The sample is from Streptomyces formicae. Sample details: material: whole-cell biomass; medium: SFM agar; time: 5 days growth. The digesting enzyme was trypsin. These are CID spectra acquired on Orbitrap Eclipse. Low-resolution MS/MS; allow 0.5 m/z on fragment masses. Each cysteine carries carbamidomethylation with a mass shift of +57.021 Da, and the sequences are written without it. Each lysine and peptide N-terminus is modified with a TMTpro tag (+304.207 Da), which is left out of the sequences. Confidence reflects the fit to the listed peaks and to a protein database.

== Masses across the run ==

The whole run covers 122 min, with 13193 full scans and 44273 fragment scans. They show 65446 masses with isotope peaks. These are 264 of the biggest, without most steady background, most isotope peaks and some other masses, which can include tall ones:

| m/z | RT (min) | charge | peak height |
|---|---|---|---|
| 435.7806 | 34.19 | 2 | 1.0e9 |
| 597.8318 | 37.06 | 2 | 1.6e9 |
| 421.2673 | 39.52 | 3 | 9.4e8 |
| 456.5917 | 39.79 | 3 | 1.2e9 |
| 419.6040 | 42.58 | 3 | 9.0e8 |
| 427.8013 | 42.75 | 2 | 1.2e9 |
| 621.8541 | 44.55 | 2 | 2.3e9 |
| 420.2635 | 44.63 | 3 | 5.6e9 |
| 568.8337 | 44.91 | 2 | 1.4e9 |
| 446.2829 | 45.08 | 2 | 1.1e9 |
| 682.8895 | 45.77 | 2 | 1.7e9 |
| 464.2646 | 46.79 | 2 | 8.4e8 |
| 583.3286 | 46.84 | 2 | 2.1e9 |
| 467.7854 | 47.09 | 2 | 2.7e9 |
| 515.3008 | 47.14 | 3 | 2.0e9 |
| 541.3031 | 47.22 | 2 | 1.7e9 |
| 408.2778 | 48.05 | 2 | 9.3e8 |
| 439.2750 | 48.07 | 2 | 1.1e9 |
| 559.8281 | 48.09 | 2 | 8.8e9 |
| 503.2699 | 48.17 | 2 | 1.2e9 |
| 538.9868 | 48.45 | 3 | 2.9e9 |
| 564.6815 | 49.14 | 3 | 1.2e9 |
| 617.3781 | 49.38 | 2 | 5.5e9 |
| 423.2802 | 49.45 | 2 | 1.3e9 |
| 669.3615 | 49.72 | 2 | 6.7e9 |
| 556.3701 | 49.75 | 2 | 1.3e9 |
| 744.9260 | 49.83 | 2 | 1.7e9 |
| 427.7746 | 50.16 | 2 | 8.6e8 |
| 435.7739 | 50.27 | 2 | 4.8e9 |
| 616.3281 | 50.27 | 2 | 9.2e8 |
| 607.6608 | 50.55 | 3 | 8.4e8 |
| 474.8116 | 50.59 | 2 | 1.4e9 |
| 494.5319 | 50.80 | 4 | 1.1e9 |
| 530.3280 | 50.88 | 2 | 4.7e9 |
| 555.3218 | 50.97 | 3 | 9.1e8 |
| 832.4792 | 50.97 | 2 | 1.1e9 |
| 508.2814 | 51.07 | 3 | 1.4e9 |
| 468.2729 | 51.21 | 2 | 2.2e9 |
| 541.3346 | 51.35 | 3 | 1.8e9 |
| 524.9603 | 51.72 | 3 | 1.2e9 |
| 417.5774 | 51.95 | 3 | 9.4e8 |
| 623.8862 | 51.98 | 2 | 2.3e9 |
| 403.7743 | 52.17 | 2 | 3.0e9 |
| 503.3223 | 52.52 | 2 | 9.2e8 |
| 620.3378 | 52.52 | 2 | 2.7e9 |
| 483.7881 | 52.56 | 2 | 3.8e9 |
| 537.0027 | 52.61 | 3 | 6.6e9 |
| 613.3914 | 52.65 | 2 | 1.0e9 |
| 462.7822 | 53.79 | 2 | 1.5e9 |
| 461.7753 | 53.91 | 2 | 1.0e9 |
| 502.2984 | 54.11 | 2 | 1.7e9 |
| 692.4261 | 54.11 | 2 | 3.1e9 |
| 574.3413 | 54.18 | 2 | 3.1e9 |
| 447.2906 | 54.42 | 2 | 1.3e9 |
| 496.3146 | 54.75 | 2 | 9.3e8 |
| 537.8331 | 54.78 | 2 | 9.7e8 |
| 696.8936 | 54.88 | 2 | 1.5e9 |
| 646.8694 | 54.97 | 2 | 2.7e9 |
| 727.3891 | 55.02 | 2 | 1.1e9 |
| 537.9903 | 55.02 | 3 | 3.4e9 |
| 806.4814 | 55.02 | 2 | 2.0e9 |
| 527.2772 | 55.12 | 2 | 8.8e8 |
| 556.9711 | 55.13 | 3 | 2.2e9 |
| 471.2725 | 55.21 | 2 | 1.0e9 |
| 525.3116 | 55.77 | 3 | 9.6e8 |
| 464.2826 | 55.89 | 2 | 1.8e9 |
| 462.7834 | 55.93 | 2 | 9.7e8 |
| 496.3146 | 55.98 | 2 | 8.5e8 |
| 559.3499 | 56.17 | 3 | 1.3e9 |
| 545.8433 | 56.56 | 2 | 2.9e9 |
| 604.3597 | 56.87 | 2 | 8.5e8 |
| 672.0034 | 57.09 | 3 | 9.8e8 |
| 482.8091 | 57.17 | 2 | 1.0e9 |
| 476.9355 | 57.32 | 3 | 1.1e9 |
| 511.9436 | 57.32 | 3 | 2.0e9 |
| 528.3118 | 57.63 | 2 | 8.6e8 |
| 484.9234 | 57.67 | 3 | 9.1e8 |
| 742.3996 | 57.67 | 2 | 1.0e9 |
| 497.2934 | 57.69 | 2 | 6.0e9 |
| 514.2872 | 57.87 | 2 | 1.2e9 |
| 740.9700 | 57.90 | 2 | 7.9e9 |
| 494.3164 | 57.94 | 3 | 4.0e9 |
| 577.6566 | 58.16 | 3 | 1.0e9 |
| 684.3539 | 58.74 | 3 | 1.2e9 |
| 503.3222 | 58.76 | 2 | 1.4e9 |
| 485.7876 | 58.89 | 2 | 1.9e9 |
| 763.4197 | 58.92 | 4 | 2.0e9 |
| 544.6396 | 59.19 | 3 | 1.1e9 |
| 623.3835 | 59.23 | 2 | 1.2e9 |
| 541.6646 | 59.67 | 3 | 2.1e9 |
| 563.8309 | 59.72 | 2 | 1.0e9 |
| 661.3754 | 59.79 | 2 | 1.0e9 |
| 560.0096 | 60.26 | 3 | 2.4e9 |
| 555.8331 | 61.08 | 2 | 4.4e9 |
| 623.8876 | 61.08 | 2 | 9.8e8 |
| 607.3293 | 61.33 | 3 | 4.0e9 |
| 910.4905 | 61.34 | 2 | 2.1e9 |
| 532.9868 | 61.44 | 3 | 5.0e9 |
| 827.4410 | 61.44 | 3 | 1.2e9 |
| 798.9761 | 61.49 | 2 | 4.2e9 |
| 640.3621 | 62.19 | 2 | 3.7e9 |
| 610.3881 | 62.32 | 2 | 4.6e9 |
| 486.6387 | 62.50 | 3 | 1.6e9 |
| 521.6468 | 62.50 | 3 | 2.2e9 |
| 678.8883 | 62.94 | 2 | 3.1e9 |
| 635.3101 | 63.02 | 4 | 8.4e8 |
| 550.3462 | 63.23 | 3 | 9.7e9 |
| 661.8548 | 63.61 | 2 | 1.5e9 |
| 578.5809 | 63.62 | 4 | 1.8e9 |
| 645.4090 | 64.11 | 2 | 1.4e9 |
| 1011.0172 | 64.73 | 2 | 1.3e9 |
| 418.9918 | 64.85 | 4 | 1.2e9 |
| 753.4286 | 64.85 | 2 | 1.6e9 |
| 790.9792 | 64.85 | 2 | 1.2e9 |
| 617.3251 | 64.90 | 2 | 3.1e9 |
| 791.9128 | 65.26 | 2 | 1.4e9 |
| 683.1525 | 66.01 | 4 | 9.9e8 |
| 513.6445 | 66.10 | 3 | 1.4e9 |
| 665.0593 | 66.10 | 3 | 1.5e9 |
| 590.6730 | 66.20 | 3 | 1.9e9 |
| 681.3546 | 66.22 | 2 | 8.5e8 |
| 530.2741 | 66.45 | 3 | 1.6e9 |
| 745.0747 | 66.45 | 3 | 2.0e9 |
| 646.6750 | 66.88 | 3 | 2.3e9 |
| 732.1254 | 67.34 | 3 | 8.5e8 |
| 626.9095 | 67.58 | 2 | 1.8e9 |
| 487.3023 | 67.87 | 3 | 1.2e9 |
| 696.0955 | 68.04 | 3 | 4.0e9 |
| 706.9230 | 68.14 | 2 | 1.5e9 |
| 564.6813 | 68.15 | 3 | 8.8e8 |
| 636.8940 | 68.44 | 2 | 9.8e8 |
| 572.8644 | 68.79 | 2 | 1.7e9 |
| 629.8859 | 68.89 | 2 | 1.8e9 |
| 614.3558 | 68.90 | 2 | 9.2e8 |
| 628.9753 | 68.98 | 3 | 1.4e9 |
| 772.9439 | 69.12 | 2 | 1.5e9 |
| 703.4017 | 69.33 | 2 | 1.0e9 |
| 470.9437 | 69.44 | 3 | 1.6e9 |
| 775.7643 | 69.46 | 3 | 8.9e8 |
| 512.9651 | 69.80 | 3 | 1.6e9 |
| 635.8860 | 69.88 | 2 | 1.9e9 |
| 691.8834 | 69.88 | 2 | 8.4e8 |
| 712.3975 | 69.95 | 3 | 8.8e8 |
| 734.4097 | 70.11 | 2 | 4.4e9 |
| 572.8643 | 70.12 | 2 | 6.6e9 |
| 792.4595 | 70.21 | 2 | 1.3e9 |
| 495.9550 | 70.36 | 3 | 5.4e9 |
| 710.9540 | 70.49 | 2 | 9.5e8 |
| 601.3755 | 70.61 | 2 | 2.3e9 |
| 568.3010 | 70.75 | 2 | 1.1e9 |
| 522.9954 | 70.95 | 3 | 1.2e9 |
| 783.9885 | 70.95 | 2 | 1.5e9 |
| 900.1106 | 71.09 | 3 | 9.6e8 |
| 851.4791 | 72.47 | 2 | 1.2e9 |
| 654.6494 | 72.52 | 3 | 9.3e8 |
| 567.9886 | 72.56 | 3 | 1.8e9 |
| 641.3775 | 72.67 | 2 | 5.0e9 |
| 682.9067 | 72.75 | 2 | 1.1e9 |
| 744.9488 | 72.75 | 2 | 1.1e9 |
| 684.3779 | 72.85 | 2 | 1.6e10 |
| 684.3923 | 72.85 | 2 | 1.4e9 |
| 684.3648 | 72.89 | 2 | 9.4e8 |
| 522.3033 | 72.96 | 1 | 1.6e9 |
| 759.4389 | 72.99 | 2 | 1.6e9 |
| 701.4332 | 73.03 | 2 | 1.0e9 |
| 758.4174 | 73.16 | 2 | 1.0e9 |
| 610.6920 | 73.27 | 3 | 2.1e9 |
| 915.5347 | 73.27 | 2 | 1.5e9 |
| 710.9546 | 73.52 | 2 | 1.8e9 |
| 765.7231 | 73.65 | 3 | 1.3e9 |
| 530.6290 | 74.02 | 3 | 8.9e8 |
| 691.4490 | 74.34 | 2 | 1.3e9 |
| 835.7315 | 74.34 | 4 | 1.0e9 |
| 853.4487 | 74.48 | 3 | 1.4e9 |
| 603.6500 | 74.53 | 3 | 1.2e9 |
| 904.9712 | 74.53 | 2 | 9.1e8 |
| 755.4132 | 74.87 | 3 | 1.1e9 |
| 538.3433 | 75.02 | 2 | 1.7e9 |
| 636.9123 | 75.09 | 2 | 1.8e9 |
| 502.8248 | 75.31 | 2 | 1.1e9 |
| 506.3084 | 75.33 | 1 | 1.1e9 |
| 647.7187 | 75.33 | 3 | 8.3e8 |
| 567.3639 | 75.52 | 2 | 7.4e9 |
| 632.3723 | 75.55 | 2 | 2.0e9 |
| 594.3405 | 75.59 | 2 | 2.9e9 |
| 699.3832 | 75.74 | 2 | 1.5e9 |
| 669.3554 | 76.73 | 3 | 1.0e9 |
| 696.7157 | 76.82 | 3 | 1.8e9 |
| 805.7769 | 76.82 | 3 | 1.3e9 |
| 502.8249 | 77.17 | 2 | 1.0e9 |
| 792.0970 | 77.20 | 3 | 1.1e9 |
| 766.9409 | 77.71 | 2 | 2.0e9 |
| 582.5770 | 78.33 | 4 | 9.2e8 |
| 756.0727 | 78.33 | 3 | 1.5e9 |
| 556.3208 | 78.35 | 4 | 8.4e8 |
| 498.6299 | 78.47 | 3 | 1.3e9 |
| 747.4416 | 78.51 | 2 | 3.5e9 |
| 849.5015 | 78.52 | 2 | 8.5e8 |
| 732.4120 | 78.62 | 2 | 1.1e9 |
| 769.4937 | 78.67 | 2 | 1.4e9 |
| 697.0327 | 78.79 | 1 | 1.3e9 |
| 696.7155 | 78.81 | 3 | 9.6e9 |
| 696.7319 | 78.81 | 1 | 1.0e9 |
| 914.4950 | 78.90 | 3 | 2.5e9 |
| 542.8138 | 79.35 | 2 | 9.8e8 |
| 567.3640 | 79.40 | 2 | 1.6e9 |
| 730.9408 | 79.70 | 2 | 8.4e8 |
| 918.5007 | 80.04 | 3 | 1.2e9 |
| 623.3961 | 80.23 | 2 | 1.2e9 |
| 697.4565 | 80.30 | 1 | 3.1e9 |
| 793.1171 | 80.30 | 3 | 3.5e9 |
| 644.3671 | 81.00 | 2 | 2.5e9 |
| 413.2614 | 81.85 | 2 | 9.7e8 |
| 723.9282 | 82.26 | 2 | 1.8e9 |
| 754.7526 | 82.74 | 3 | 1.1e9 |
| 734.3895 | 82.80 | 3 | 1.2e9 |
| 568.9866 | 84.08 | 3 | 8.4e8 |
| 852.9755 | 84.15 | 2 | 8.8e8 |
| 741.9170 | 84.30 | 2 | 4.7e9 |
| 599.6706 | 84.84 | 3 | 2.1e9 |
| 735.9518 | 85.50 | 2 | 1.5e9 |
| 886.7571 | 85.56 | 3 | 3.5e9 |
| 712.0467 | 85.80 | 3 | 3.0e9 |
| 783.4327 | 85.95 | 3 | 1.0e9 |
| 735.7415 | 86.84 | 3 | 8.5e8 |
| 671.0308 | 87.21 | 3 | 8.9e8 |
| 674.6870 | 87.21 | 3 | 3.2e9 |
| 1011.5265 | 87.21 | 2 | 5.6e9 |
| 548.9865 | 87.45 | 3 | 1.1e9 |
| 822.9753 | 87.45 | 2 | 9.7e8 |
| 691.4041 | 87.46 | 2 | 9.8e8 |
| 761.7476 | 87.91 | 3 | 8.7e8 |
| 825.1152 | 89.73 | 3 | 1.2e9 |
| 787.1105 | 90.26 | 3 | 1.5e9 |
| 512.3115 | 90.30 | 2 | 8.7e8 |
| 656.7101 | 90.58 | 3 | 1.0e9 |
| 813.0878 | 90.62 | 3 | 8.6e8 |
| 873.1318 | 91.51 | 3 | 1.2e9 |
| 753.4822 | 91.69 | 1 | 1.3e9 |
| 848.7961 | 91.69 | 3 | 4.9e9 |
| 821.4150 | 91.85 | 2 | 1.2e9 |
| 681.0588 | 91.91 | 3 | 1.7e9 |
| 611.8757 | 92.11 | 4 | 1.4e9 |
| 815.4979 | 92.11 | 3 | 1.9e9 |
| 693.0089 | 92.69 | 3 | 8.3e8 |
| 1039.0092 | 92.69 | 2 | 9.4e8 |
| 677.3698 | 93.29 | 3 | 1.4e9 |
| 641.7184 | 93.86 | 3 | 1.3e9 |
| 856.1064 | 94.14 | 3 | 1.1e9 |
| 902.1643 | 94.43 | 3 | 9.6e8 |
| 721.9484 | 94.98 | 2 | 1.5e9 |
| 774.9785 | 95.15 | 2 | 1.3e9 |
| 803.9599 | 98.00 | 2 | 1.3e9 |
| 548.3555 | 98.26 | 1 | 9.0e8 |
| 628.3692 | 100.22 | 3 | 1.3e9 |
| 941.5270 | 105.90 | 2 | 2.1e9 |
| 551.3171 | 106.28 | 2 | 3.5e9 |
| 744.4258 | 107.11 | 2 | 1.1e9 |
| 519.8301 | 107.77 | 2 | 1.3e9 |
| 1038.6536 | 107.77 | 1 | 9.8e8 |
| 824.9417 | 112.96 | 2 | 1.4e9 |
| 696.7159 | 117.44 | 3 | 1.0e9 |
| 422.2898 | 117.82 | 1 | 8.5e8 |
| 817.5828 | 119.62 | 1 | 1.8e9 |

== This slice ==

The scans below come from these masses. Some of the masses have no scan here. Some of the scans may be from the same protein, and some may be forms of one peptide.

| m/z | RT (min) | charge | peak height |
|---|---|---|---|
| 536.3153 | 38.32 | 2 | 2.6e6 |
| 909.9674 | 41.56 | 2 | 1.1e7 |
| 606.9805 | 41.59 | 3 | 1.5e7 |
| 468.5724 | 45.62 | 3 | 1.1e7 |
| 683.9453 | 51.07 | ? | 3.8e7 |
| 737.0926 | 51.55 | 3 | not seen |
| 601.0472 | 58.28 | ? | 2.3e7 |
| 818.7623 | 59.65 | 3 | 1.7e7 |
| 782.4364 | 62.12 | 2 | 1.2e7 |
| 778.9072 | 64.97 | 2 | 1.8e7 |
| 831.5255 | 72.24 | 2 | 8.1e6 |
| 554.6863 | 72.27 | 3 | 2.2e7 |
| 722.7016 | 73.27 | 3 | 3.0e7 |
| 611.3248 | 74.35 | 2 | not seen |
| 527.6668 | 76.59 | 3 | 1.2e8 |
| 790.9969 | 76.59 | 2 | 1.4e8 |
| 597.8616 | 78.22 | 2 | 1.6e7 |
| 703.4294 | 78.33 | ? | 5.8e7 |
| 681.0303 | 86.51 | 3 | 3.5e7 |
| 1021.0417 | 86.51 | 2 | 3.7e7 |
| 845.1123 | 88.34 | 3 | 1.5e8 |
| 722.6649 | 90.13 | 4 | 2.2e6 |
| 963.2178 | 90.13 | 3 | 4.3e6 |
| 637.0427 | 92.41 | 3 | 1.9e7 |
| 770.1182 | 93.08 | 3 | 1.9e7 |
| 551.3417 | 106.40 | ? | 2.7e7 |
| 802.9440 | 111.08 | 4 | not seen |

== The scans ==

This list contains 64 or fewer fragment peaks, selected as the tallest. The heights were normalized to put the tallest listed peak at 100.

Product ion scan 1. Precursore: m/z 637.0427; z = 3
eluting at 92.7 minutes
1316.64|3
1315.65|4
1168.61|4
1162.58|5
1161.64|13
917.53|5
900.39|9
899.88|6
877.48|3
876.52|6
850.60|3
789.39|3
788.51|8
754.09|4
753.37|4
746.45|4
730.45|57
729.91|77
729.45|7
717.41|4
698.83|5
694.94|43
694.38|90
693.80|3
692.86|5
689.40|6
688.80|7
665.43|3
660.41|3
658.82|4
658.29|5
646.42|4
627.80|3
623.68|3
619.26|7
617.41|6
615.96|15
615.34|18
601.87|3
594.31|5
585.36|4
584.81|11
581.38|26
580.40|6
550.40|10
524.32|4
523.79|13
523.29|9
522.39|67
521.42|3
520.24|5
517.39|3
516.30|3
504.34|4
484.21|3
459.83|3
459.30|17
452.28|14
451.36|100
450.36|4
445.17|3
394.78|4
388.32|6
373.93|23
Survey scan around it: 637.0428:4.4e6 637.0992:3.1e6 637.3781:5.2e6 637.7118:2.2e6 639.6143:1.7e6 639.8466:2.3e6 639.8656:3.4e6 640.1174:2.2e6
Call: IVEAAEEDILAK (99%)
Source protein: Pyruvate kinase (KY5_1972c, A0A291Q5B4)
Fragment annotation:
451.36 y1
452.28 y1 isotope
459.30 b6²⁺
504.34 y2-H2O
522.39 y2
523.29 y2 isotope
523.79 b7²⁺
581.38 b8²⁺
617.41 y3-H2O
646.42 b3
694.38 b10²⁺
717.41 b4
729.91 b11²⁺
746.45 y11²⁺
788.51 b5
789.39 b5 isotope
917.53 b6
1161.64 b8
1162.58 b8 isotope

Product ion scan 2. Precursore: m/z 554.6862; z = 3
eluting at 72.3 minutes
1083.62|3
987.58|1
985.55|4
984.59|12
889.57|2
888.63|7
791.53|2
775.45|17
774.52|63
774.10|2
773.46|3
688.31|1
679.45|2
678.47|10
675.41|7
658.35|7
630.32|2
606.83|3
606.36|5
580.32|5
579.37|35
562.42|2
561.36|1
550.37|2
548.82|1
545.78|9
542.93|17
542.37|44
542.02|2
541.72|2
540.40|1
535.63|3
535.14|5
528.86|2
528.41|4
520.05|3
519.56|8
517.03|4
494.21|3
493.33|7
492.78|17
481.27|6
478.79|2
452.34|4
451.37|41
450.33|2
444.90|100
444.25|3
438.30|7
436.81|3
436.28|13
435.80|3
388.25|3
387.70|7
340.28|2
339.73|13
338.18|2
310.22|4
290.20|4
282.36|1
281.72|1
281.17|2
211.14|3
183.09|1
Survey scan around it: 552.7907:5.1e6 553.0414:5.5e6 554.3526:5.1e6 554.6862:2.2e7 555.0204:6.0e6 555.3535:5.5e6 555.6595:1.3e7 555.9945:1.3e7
Call: LEQVPIVQK (99%)
Source protein: Pyruvate kinase (KY5_1972c, A0A291Q5B4)
Fragment annotation:
290.20 y2²⁺
339.73 y3²⁺
436.28 b5²⁺
444.90 y5²⁺
451.37 y1
452.34 y1 isotope
492.78 b6²⁺
542.37 b7²⁺
562.42 y2-NH3
579.37 y2
580.32 y2 isotope
606.36 b8²⁺
658.35 b3-NH3
675.41 b3
678.47 y3
679.45 y3 isotope
774.52 b4
775.45 b4 isotope
791.53 y4
888.63 y5
889.57 y5 isotope
984.59 b6
985.55 b6 isotope
1083.62 b7

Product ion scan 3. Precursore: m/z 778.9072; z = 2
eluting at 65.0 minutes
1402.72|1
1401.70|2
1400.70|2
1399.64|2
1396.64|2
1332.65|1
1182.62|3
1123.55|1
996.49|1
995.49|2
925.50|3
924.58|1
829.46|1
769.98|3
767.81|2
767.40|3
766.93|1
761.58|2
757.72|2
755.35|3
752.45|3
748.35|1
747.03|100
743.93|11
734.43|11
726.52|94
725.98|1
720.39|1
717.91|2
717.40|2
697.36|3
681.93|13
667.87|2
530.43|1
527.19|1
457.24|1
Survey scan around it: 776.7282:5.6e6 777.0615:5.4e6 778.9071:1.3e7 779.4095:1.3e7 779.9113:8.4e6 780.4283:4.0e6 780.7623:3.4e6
Call: EM(ox)FGIENVAAR (90%)
Source protein: Trk system potassium uptake protein TrkA (KY5_6008c, A0A291QHN4)
Fragment annotation:
755.35 y7-NH3
767.40 b4-H2O
769.98 parent-H2O²⁺

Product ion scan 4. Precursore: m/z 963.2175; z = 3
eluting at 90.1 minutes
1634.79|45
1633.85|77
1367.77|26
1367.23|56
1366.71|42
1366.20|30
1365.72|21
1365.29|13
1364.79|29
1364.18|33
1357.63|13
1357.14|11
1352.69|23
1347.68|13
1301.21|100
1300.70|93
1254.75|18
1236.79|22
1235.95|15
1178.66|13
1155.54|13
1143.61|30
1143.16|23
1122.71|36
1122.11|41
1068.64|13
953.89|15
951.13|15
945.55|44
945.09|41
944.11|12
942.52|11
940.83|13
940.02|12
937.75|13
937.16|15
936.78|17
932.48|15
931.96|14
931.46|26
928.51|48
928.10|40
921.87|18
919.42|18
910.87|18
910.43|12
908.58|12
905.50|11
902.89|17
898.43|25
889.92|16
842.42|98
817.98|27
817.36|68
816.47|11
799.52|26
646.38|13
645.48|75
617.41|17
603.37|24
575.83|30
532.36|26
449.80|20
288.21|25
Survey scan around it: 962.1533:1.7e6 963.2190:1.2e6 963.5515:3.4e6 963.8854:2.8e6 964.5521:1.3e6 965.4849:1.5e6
Call: LNLPGVAVSVPALSDKDEADLR (99%)
Source protein: Pyruvate kinase (KY5_1972c, A0A291Q5B4)
Fragment annotation:
288.21 y2
532.36 b2
575.83 y7²⁺
603.37 y5
617.41 a3
645.48 b3
646.38 b3 isotope
799.52 b5
817.36 y12²⁺
898.43 b6
910.87 y14²⁺
951.13 y15-H2O²⁺
1068.64 b8
1122.11 y19²⁺
1143.61 b17²⁺
1155.54 b9
1178.66 y20²⁺
1235.95 y21²⁺
1236.79 b10-H2O
1254.75 b10
1301.21 b20²⁺
1352.69 y9
1357.63 b21²⁺
1633.85 y12
1634.79 y12 isotope

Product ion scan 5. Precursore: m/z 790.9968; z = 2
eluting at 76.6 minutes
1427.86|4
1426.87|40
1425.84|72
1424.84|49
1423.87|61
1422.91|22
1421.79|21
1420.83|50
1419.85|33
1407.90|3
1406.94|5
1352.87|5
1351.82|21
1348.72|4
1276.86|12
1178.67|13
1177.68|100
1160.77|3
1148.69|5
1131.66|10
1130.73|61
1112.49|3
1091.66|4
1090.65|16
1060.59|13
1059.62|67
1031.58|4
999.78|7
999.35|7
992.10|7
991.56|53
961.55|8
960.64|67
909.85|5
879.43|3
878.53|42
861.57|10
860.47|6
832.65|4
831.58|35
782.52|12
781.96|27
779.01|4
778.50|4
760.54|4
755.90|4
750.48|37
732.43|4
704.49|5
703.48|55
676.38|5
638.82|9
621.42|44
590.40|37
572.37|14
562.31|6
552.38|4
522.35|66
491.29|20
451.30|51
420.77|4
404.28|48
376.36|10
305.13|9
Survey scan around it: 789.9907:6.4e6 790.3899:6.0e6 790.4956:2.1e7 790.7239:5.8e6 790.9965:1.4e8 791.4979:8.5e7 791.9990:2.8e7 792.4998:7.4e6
Call: VSVLQEVAK (99%)
Source protein: Tellurium resistance protein (KY5_0442, A0A291Q151)
Fragment annotation:
376.36 a1
404.28 b1
451.30 y1
491.29 b2
522.35 y2
562.31 a3
572.37 b3-H2O
590.40 b3
621.42 y3
703.48 b4
704.49 b4 isotope
732.43 y4-H2O
750.48 y4
781.96 parent-H2O²⁺
831.58 b5
832.65 b5 isotope
860.47 y5-H2O
861.57 y5-NH3
878.53 y5
879.43 y5 isotope
960.64 b6
961.55 b6 isotope
991.56 y6
1031.58 a7
1059.62 b7
1060.59 b7 isotope
1090.65 y7
1091.66 y7 isotope
1130.73 b8
1131.66 b8 isotope
1160.77 y8-NH3
1177.68 y8
1178.67 y8 isotope

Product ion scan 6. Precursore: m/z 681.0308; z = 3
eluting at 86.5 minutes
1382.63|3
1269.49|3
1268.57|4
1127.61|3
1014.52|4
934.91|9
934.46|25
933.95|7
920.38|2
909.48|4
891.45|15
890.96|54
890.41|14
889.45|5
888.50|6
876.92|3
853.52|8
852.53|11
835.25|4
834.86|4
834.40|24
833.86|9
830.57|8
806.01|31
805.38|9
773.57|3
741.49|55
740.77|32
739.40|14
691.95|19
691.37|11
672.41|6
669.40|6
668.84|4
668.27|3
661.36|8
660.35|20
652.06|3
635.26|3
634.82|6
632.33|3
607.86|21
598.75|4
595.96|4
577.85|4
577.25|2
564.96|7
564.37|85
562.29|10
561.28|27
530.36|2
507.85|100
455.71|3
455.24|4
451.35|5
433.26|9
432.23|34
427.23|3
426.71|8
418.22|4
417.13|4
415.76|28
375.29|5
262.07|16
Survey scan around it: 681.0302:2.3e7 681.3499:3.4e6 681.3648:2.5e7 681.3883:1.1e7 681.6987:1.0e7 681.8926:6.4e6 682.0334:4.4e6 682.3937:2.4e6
Call: LSYALGDEDLVEGISR (99%)
Source protein: Aminotransferase (KY5_4777c, A0A291QEE0)
Fragment annotation:
262.07 y2
375.29 y3
418.22 b1
432.23 y4
433.26 y4 isotope
561.28 y5
562.29 y5 isotope
577.25 b8²⁺
634.82 b9²⁺
652.06 y12²⁺
660.35 y6
661.36 y6 isotope
668.27 b3
691.37 b10²⁺
739.40 b4
740.77 b11²⁺
773.57 y7
805.38 b12²⁺
833.86 b13²⁺
852.53 b5
888.50 y8
889.45 y8 isotope
890.96 b14²⁺
891.45 b6-H2O
909.48 b6
934.46 b15²⁺
1268.57 b9
1269.49 b9 isotope

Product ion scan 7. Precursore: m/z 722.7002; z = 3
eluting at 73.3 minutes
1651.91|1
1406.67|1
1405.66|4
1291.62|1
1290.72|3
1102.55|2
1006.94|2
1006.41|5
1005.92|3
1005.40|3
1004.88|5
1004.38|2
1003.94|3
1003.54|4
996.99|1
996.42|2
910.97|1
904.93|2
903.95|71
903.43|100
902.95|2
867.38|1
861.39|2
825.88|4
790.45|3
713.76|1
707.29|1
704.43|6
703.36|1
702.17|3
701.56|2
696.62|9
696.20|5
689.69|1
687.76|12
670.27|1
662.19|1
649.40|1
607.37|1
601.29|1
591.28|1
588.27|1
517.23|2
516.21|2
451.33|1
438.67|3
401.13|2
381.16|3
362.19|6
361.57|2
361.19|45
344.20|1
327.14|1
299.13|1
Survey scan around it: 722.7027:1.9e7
Call: GGTALPGGFIDDREDWR (90%)
Source protein: MutT-like protein (KY5_1124c, A0A291Q3F6)
Fragment annotation:
361.19 y2
381.16 y5²⁺
438.67 y6²⁺
704.43 b5
902.95 y16²⁺
903.95 b15²⁺
1290.72 b11
1291.62 b11 isotope
1405.66 b12
1406.67 b12 isotope

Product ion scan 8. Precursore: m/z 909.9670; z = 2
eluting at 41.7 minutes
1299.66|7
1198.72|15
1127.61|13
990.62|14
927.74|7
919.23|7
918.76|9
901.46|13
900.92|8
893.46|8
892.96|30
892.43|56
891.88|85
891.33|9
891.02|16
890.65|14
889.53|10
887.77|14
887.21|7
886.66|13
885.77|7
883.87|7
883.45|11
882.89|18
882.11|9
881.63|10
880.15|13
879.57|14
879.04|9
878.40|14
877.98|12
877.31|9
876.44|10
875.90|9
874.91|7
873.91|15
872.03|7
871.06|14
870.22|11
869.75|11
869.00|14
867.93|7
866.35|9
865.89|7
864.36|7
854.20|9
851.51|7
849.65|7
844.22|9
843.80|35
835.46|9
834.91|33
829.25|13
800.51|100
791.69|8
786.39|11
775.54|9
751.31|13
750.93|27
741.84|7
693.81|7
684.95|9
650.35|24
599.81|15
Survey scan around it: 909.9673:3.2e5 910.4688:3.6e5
Call: AATNLQSHATSNVSN (99%)
Source protein: Aminotransferase (KY5_4777c, A0A291QEE0)
Fragment annotation:
775.54 b5
800.51 b13²⁺
829.25 y8
843.80 b14²⁺
886.66 b6-NH3
900.92 parent-H2O²⁺
990.62 b7
1127.61 b8
1198.72 b9
1299.66 b10

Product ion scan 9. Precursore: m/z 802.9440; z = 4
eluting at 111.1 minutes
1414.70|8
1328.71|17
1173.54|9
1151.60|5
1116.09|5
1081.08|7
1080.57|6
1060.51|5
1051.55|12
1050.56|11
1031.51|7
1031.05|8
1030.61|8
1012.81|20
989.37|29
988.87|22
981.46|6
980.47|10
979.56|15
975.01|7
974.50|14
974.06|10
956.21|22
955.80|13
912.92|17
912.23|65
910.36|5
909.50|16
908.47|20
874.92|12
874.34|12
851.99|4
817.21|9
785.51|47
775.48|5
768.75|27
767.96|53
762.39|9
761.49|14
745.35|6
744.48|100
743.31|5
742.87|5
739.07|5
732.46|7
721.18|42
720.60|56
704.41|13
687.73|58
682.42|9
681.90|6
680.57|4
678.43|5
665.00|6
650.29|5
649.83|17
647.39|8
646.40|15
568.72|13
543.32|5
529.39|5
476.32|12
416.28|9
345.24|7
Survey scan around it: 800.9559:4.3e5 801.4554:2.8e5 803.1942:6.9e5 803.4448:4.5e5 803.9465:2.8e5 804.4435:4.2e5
Call: VEKPQAVDNIEDIVAAFDGIMVAR (99%)
Source protein: Pyruvate kinase (KY5_1972c, A0A291Q5B4)
Fragment annotation:
345.24 y3
476.32 y4
646.40 y6
647.39 y6 isotope
680.57 y13-H2O²⁺
743.31 y7-H2O
761.49 y7
851.99 b10²⁺
908.47 y8
974.06 b12²⁺
979.56 y9
980.47 y9 isotope
1031.05 b13²⁺
1050.56 y10

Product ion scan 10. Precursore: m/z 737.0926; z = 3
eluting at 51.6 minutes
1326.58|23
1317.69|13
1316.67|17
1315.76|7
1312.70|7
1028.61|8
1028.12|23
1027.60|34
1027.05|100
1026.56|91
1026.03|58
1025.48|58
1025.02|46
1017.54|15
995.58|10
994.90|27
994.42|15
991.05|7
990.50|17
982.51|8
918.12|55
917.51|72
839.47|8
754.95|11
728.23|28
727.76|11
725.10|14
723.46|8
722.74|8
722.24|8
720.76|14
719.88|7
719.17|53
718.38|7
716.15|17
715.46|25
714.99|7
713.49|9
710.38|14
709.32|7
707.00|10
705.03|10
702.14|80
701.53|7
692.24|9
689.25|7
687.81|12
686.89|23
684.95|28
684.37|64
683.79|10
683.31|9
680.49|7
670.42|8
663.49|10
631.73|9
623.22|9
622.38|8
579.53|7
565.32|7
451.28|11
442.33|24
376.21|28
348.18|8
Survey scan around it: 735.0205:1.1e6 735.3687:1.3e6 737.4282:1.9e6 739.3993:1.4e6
Call: APGSVSYSSADKK (90%)
Source protein: Internalin, putative (KY5_5654, A0A291QGE2)
Fragment annotation:
348.18 a1
376.21 b1
442.33 y2²⁺
451.28 y1
622.38 y6²⁺
917.51 y12²⁺
1326.58 b11

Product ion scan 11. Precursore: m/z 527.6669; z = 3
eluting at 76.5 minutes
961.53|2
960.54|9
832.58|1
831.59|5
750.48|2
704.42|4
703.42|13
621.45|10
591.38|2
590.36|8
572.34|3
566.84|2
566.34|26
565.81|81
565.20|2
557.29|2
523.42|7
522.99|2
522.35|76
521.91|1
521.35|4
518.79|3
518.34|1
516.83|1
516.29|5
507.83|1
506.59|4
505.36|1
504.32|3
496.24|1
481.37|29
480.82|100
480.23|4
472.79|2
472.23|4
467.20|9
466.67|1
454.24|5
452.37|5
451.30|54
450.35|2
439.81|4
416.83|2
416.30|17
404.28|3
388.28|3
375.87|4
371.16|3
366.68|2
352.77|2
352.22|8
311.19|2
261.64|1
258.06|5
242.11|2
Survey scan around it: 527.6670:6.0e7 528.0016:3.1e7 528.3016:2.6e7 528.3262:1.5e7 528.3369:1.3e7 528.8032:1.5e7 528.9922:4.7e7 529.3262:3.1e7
Same neutral mass as scan 5, at another charge and at about the same time. Shared peaks include that scan's b3, b4, b5, b6, y1, y2, y3 and y4.
Call: VSVLQEVAK (99%)
Source protein: Tellurium resistance protein (KY5_0442, A0A291Q151)
Fragment annotation:
352.22 b4²⁺
375.87 y4²⁺
404.28 b1
416.30 b5²⁺
439.81 y5²⁺
451.30 y1
452.37 y1 isotope
480.82 b6²⁺
504.32 y2-H2O
505.36 y2-H2O isotope
522.35 y2
565.81 b8²⁺
572.34 b3-H2O
590.36 b3
591.38 b3 isotope
621.45 y3
703.42 b4
704.42 b4 isotope
750.48 y4
831.59 b5
832.58 b5 isotope
960.54 b6
961.53 b6 isotope

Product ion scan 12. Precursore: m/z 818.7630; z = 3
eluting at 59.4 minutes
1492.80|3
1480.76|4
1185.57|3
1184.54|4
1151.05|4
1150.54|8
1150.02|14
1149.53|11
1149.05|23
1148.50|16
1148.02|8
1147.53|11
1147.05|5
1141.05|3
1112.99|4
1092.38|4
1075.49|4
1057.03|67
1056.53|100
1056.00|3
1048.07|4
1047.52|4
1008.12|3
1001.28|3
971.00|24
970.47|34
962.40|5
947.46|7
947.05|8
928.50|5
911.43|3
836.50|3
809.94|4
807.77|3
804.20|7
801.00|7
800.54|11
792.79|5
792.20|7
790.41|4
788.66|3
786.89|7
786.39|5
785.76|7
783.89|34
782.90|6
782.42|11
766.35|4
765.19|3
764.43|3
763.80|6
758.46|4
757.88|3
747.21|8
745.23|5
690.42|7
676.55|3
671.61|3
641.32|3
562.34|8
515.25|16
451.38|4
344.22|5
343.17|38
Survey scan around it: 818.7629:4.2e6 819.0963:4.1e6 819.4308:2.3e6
Call: AADRPLPPGTVLATCDGDPAR (99%)
Source protein: Hydrogenase maturation protease (KY5_7214, A0A291QKY4)
Fragment annotation:
343.17 y3
515.25 y5
562.34 b3
747.21 b12²⁺
763.80 y15²⁺
782.42 b13²⁺
790.41 y7
911.43 b6-NH3
928.50 b6
947.05 y18²⁺
962.40 y9
970.47 b16²⁺
1056.53 b18²⁺
1075.49 y10
1492.80 b12

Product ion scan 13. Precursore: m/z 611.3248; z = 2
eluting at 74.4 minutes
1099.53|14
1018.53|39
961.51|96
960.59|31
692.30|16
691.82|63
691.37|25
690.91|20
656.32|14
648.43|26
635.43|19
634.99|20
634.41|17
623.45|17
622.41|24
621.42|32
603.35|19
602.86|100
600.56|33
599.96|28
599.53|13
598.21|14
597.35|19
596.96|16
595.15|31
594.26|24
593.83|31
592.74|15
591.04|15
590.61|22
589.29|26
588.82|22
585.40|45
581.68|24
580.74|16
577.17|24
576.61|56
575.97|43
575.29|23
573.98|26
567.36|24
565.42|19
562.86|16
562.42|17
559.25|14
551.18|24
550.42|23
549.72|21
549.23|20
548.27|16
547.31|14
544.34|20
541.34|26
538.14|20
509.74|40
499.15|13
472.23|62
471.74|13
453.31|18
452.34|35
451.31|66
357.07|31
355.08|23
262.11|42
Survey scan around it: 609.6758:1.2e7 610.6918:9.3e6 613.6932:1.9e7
Call: not identified

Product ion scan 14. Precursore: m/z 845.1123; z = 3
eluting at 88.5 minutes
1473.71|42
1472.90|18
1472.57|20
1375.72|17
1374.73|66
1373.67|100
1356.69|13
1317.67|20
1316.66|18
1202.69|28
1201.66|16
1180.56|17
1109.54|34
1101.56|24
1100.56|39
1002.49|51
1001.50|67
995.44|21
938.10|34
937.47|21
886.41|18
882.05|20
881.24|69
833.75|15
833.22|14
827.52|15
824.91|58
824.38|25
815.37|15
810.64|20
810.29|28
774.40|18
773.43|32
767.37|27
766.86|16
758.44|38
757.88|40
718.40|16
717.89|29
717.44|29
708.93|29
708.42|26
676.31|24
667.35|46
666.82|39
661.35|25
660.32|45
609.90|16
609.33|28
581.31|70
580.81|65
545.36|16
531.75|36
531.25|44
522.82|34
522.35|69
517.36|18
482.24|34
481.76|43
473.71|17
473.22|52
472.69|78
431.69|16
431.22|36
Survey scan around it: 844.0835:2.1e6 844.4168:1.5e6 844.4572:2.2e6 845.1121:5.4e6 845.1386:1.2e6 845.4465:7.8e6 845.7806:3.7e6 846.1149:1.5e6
Call: YAHGGATVVGDTVDLLDLDAAR (99%)
Source protein: L-fuco-beta-pyranose dehydrogenase (KY5_0904c, A0A291Q2T6)
Fragment annotation:
431.22 b6²⁺
481.76 b7²⁺
531.25 b8²⁺
545.36 y5
580.81 b9²⁺
609.33 b10²⁺
660.32 y6
661.35 y6 isotope
666.82 b11²⁺
676.31 b3
708.42 b12-H2O²⁺
717.44 b12²⁺
767.37 b13²⁺
773.43 y7
774.40 y7 isotope
815.37 b14-H2O²⁺
824.91 b14²⁺
881.24 b15²⁺
886.41 y8
937.47 b16²⁺
995.44 b17²⁺
1001.50 y9
1002.49 y9 isotope
1100.56 y10
1101.56 y10 isotope
1109.54 b19²⁺
1180.56 b21²⁺
1201.66 y11
1316.66 y12
1356.69 y13-NH3
1373.67 y13
1374.73 y13 isotope
1472.57 y14

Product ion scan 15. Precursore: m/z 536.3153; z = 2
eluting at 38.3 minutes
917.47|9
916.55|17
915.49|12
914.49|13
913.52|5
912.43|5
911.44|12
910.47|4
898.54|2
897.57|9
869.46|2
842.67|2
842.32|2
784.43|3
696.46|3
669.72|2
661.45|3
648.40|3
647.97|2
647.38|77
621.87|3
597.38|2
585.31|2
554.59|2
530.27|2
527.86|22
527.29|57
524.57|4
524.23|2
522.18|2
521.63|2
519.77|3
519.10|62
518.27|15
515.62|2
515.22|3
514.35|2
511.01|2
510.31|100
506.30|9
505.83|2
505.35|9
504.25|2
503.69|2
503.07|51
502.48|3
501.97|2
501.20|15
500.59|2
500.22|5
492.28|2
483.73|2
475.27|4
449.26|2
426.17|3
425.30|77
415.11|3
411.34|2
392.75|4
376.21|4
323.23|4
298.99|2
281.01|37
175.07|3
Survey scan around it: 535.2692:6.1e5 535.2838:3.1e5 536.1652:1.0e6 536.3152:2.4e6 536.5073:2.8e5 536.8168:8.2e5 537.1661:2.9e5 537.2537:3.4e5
Call: AVGDHLR (80%); alternatively another sequence or form (20%)
Source protein: Acyltransferase (KY5_1945c, A0A291Q649), if the peptide is right
Fragment annotation:
175.07 y1
376.21 b1
425.30 y3
426.17 y3 isotope
475.27 b2
514.35 b3-H2O
527.29 parent-H2O²⁺
597.38 y5
647.38 b4
696.46 y6
784.43 b5
897.57 b6
898.54 b6 isotope

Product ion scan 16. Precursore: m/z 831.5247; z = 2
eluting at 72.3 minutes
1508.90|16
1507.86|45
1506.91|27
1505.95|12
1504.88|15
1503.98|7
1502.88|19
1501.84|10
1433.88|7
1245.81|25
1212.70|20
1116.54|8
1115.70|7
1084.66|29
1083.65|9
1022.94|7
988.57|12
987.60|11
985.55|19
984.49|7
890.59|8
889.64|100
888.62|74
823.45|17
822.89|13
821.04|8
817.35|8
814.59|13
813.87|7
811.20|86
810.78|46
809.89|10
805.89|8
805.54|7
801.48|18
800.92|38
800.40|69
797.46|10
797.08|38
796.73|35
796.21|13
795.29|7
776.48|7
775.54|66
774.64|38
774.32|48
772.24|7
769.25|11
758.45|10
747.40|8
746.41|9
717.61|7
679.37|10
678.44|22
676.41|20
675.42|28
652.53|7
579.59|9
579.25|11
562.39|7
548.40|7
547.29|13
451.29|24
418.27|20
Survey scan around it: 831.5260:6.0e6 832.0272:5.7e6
The same neutral mass as scan 2, in a different charge state and at about the same time. The peaks in common include scan 2's b3, b4, b6, b7, y1, y2, y3 and y5.
Call: LEQVPIVQK (98%)
Source protein: Pyruvate kinase (KY5_1972c, A0A291Q5B4)
Fragment annotation:
418.27 b1
451.29 y1
547.29 b2
562.39 y2-NH3
579.25 y2
675.42 b3
678.44 y3
679.37 y3 isotope
774.32 b4
888.62 y5
984.49 b6
987.60 y6
1083.65 b7
1115.70 y7

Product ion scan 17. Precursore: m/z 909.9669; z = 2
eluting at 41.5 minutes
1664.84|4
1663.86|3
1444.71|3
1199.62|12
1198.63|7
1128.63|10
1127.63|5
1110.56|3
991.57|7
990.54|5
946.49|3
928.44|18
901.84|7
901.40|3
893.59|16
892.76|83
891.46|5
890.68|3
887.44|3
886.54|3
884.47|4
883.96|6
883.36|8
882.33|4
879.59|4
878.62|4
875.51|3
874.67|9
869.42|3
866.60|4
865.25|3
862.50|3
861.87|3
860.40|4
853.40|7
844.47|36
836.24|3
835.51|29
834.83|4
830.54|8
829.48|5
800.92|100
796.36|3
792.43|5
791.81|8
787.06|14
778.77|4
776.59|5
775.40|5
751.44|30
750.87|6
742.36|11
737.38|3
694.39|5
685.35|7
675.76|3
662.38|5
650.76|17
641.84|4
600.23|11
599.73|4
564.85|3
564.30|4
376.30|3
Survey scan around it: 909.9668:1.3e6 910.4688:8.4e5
Same precursor as scan 8 and at about the same time. Recurring here: that scan's b5, b7, b8, b9, b13²⁺ and y8.
Call: AATNLQSHATSNVSN (99%)
Source protein: Aminotransferase (KY5_4777c, A0A291QEE0)
Fragment annotation:
376.30 b1
600.23 b9²⁺
650.76 b10²⁺
662.38 b4
742.36 b12-NH3²⁺ or b12-H2O²⁺
775.40 b5
800.92 b13²⁺
829.48 y8
886.54 b6-NH3
990.54 b7
1110.56 b8-NH3
1127.63 b8
1198.63 b9

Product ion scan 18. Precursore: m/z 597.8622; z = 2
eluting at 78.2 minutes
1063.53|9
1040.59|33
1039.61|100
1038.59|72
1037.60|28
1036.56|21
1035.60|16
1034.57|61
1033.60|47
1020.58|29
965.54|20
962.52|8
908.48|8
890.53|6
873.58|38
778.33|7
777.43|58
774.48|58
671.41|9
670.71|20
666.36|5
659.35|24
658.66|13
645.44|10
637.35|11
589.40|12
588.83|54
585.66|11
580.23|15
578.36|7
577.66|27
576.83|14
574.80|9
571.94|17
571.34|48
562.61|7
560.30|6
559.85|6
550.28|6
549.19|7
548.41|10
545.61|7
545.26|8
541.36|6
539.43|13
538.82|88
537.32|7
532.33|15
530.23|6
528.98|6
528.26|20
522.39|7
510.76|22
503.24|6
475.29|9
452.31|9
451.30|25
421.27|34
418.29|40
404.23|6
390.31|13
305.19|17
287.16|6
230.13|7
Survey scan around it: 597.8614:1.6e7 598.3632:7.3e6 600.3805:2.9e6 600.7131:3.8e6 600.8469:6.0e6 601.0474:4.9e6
Call: IGGIEVFR (99%)
Source protein: Peptide N-acetyl-beta-D-glucosaminyl asparaginase amidase A N-terminal domain-containing protein (KY5_0522c, A0A291Q1D2)
Fragment annotation:
305.19 y2-NH3
390.31 a1
404.23 y3-NH3
418.29 b1
421.27 y3
475.29 b2
532.33 b3
588.83 parent-H2O²⁺
645.44 b4
774.48 b5
777.43 y7
778.33 y7 isotope
873.58 b6
1020.58 b7

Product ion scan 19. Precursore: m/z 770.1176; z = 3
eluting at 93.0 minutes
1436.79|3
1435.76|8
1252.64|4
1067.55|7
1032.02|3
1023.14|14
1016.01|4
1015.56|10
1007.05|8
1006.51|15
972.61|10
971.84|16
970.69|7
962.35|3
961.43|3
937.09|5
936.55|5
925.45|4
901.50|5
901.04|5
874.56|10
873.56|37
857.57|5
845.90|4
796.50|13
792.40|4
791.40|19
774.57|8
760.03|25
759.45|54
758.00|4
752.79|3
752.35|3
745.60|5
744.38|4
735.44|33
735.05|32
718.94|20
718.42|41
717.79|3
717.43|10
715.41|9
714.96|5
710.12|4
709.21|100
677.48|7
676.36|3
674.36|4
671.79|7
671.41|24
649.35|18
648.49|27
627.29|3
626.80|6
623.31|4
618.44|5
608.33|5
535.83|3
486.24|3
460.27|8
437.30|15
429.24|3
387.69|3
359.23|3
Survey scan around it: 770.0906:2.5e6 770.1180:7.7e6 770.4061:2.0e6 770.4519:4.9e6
Call: ITVVGVPDKPGEAASIF (99%)
Source protein: Aspartokinase (KY5_4287, A0A291QCX7)
Fragment annotation:
437.30 y4
618.44 b3
676.36 y7-H2O
717.43 b4
718.42 y11²⁺
759.45 b9²⁺
774.57 b5
791.40 y8
792.40 y8 isotope
796.50 y13²⁺
845.90 y14²⁺
873.56 b6
874.56 b6 isotope
901.04 b12²⁺
936.55 b13²⁺
970.69 b7
971.84 b14²⁺
1006.51 b15-H2O²⁺
1015.56 b15²⁺
1435.76 y11
1436.79 y11 isotope

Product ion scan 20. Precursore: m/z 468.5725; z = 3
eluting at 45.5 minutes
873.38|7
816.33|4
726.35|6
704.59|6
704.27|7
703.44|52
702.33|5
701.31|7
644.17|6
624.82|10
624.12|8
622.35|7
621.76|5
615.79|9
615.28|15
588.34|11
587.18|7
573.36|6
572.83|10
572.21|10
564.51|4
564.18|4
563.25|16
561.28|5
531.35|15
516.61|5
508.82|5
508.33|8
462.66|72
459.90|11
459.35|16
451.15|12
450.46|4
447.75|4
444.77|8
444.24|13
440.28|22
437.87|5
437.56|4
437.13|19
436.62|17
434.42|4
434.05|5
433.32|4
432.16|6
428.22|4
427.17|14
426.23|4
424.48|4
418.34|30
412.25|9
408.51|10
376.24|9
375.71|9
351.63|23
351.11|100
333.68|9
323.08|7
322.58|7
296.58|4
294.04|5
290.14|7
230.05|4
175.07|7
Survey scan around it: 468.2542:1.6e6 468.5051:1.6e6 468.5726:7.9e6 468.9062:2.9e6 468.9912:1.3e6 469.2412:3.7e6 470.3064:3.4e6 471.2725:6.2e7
Call: LIGDGGCHDR (99%)
Source protein: Peptide N-acetyl-beta-D-glucosaminyl asparaginase amidase A N-terminal domain-containing protein (KY5_0522c, A0A291Q1D2)
Fragment annotation:
175.07 y1
290.14 y2
322.58 y5²⁺
351.11 y6²⁺
408.51 y7²⁺
418.34 b1
427.17 y3
428.22 y3 isotope
437.13 y8²⁺
462.66 parent-H2O³⁺
531.35 b2
587.18 y4
588.34 b3
615.28 b9²⁺
644.17 y5
701.31 y6
703.44 b4
704.27 b4 isotope
816.33 y7
873.38 y8

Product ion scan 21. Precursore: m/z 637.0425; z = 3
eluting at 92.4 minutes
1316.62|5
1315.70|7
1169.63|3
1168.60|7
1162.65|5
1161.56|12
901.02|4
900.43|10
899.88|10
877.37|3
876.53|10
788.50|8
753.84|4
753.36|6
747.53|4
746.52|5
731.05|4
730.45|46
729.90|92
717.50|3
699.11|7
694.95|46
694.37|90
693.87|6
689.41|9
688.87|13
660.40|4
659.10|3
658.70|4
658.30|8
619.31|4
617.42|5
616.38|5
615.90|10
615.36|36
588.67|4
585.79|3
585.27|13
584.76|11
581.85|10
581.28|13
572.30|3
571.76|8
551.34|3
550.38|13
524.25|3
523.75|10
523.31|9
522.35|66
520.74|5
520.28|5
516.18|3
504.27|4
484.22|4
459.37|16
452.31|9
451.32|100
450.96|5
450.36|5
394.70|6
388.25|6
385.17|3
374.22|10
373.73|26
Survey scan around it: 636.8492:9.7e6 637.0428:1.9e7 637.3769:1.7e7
The same precursor as scan 1 and at about the same time. Recurring here: that scan's b7²⁺, b8, b8²⁺, b10²⁺, b11²⁺, y1, y2 and y11²⁺.
Call: IVEAAEEDILAK (99%)
Source protein: Pyruvate kinase (KY5_1972c, A0A291Q5B4)
Fragment annotation:
451.32 y1
452.31 y1 isotope
459.37 b6²⁺
522.35 y2
523.31 y2 isotope
523.75 b7²⁺
581.28 b8²⁺
689.41 a4
694.37 b10²⁺
717.50 b4
729.90 b11²⁺
746.52 y11²⁺
788.50 b5
1161.56 b8
1162.65 b8 isotope

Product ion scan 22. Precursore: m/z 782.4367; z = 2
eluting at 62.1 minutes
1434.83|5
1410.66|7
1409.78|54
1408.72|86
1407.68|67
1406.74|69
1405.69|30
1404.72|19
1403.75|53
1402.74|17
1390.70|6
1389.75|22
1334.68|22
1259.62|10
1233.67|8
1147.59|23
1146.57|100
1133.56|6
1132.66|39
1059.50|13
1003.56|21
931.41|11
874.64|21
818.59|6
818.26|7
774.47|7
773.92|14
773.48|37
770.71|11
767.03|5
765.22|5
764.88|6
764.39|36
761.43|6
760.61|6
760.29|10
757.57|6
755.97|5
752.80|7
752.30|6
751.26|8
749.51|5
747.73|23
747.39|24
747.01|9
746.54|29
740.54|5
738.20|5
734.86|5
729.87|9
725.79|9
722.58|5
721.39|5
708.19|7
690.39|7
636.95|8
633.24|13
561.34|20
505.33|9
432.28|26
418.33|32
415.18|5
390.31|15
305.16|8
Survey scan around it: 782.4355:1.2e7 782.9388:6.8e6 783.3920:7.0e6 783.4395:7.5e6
Call: ISQLQEETGVR (99%)
Source protein: Trk system potassium uptake protein TrkA (KY5_6008c, A0A291QHN4)
Fragment annotation:
390.31 a1
415.18 y4-NH3
418.33 b1
432.28 y4
505.33 b2
561.34 y5
690.39 y6
746.54 b4
773.48 parent-H2O²⁺
874.64 b5
931.41 y8
1003.56 b6
1059.50 y9
1132.66 b7
1133.56 b7 isotope
1146.57 y10
1147.59 y10 isotope
1233.67 b8
1389.75 b10
1390.70 b10 isotope

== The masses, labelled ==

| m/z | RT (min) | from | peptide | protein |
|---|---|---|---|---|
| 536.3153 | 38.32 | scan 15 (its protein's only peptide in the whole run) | AVGDHLR (uncertain) | Acyltransferase (A0A291Q649), if the peptide is right (rests on one peptide) |
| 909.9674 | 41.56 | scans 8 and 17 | AATNLQSHATSNVSN | Aminotransferase (A0A291QEE0) |
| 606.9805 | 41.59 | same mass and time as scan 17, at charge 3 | AATNLQSHATSNVSN | Aminotransferase (A0A291QEE0) |
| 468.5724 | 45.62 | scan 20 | LIGDGGCHDR | Peptide N-acetyl-beta-D-glucosaminyl asparaginase amidase A N-terminal domain-containing protein (A0A291Q1D2) |
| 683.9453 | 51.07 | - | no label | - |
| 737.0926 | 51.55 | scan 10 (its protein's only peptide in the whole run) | APGSVSYSSADKK | Internalin, putative (A0A291QGE2) (rests on one peptide) |
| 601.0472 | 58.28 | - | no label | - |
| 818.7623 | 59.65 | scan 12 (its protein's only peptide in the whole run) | AADRPLPPGTVLATCDGDPAR | Hydrogenase maturation protease (A0A291QKY4) (rests on one peptide) |
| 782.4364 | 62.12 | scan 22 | ISQLQEETGVR | Trk system potassium uptake protein TrkA (A0A291QHN4) |
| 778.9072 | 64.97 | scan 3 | EM(ox)FGIENVAAR | Trk system potassium uptake protein TrkA (A0A291QHN4) |
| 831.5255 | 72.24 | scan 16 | LEQVPIVQK | Pyruvate kinase (A0A291Q5B4) |
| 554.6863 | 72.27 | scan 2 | LEQVPIVQK | Pyruvate kinase (A0A291Q5B4) |
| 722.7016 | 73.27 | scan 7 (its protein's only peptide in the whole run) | GGTALPGGFIDDREDWR | MutT-like protein (A0A291Q3F6) (rests on one peptide) |
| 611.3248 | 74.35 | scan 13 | no label | - |
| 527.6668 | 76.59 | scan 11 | VSVLQEVAK | Tellurium resistance protein (A0A291Q151) |
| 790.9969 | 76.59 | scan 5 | VSVLQEVAK | Tellurium resistance protein (A0A291Q151) |
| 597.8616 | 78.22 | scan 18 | IGGIEVFR | Peptide N-acetyl-beta-D-glucosaminyl asparaginase amidase A N-terminal domain-containing protein (A0A291Q1D2) |
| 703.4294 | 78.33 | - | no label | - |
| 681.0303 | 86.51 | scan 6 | LSYALGDEDLVEGISR | Aminotransferase (A0A291QEE0) |
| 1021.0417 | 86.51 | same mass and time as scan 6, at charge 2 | LSYALGDEDLVEGISR | Aminotransferase (A0A291QEE0) |
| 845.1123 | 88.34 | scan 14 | YAHGGATVVGDTVDLLDLDAAR | L-fuco-beta-pyranose dehydrogenase (A0A291Q2T6) |
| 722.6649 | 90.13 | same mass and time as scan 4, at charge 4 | LNLPGVAVSVPALSDKDEADLR | Pyruvate kinase (A0A291Q5B4) |
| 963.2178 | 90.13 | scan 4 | LNLPGVAVSVPALSDKDEADLR | Pyruvate kinase (A0A291Q5B4) |
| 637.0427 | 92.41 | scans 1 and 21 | IVEAAEEDILAK | Pyruvate kinase (A0A291Q5B4) |
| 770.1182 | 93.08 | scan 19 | ITVVGVPDKPGEAASIF | Aspartokinase (A0A291QCX7) |
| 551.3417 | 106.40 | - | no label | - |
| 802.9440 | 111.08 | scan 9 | VEKPQAVDNIEDIVAAFDGIMVAR | Pyruvate kinase (A0A291Q5B4) |

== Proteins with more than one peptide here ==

- Scans 1, 2, 4, 9, 16 and 21: 4 peptides of Pyruvate kinase (KY5_1972c, A0A291Q5B4). These scans cover residues 157-178, 219-242, 251-259 and 329-340 of its 478 residues.
- Scans 3 and 22: 2 peptides of Trk system potassium uptake protein TrkA (KY5_6008c, A0A291QHN4). These scans cover residues 94-104 and 168-178 of its 228 residues.
- Scans 6, 8 and 17: 2 peptides of Aminotransferase (KY5_4777c, A0A291QEE0). These scans cover residues 280-294 and 395-410 of its 420 residues.
- Scans 18 and 20: 2 peptides of Peptide N-acetyl-beta-D-glucosaminyl asparaginase amidase A N-terminal domain-containing protein (KY5_0522c, A0A291Q1D2). These scans cover residues 109-116 and 511-520 of its 536 residues.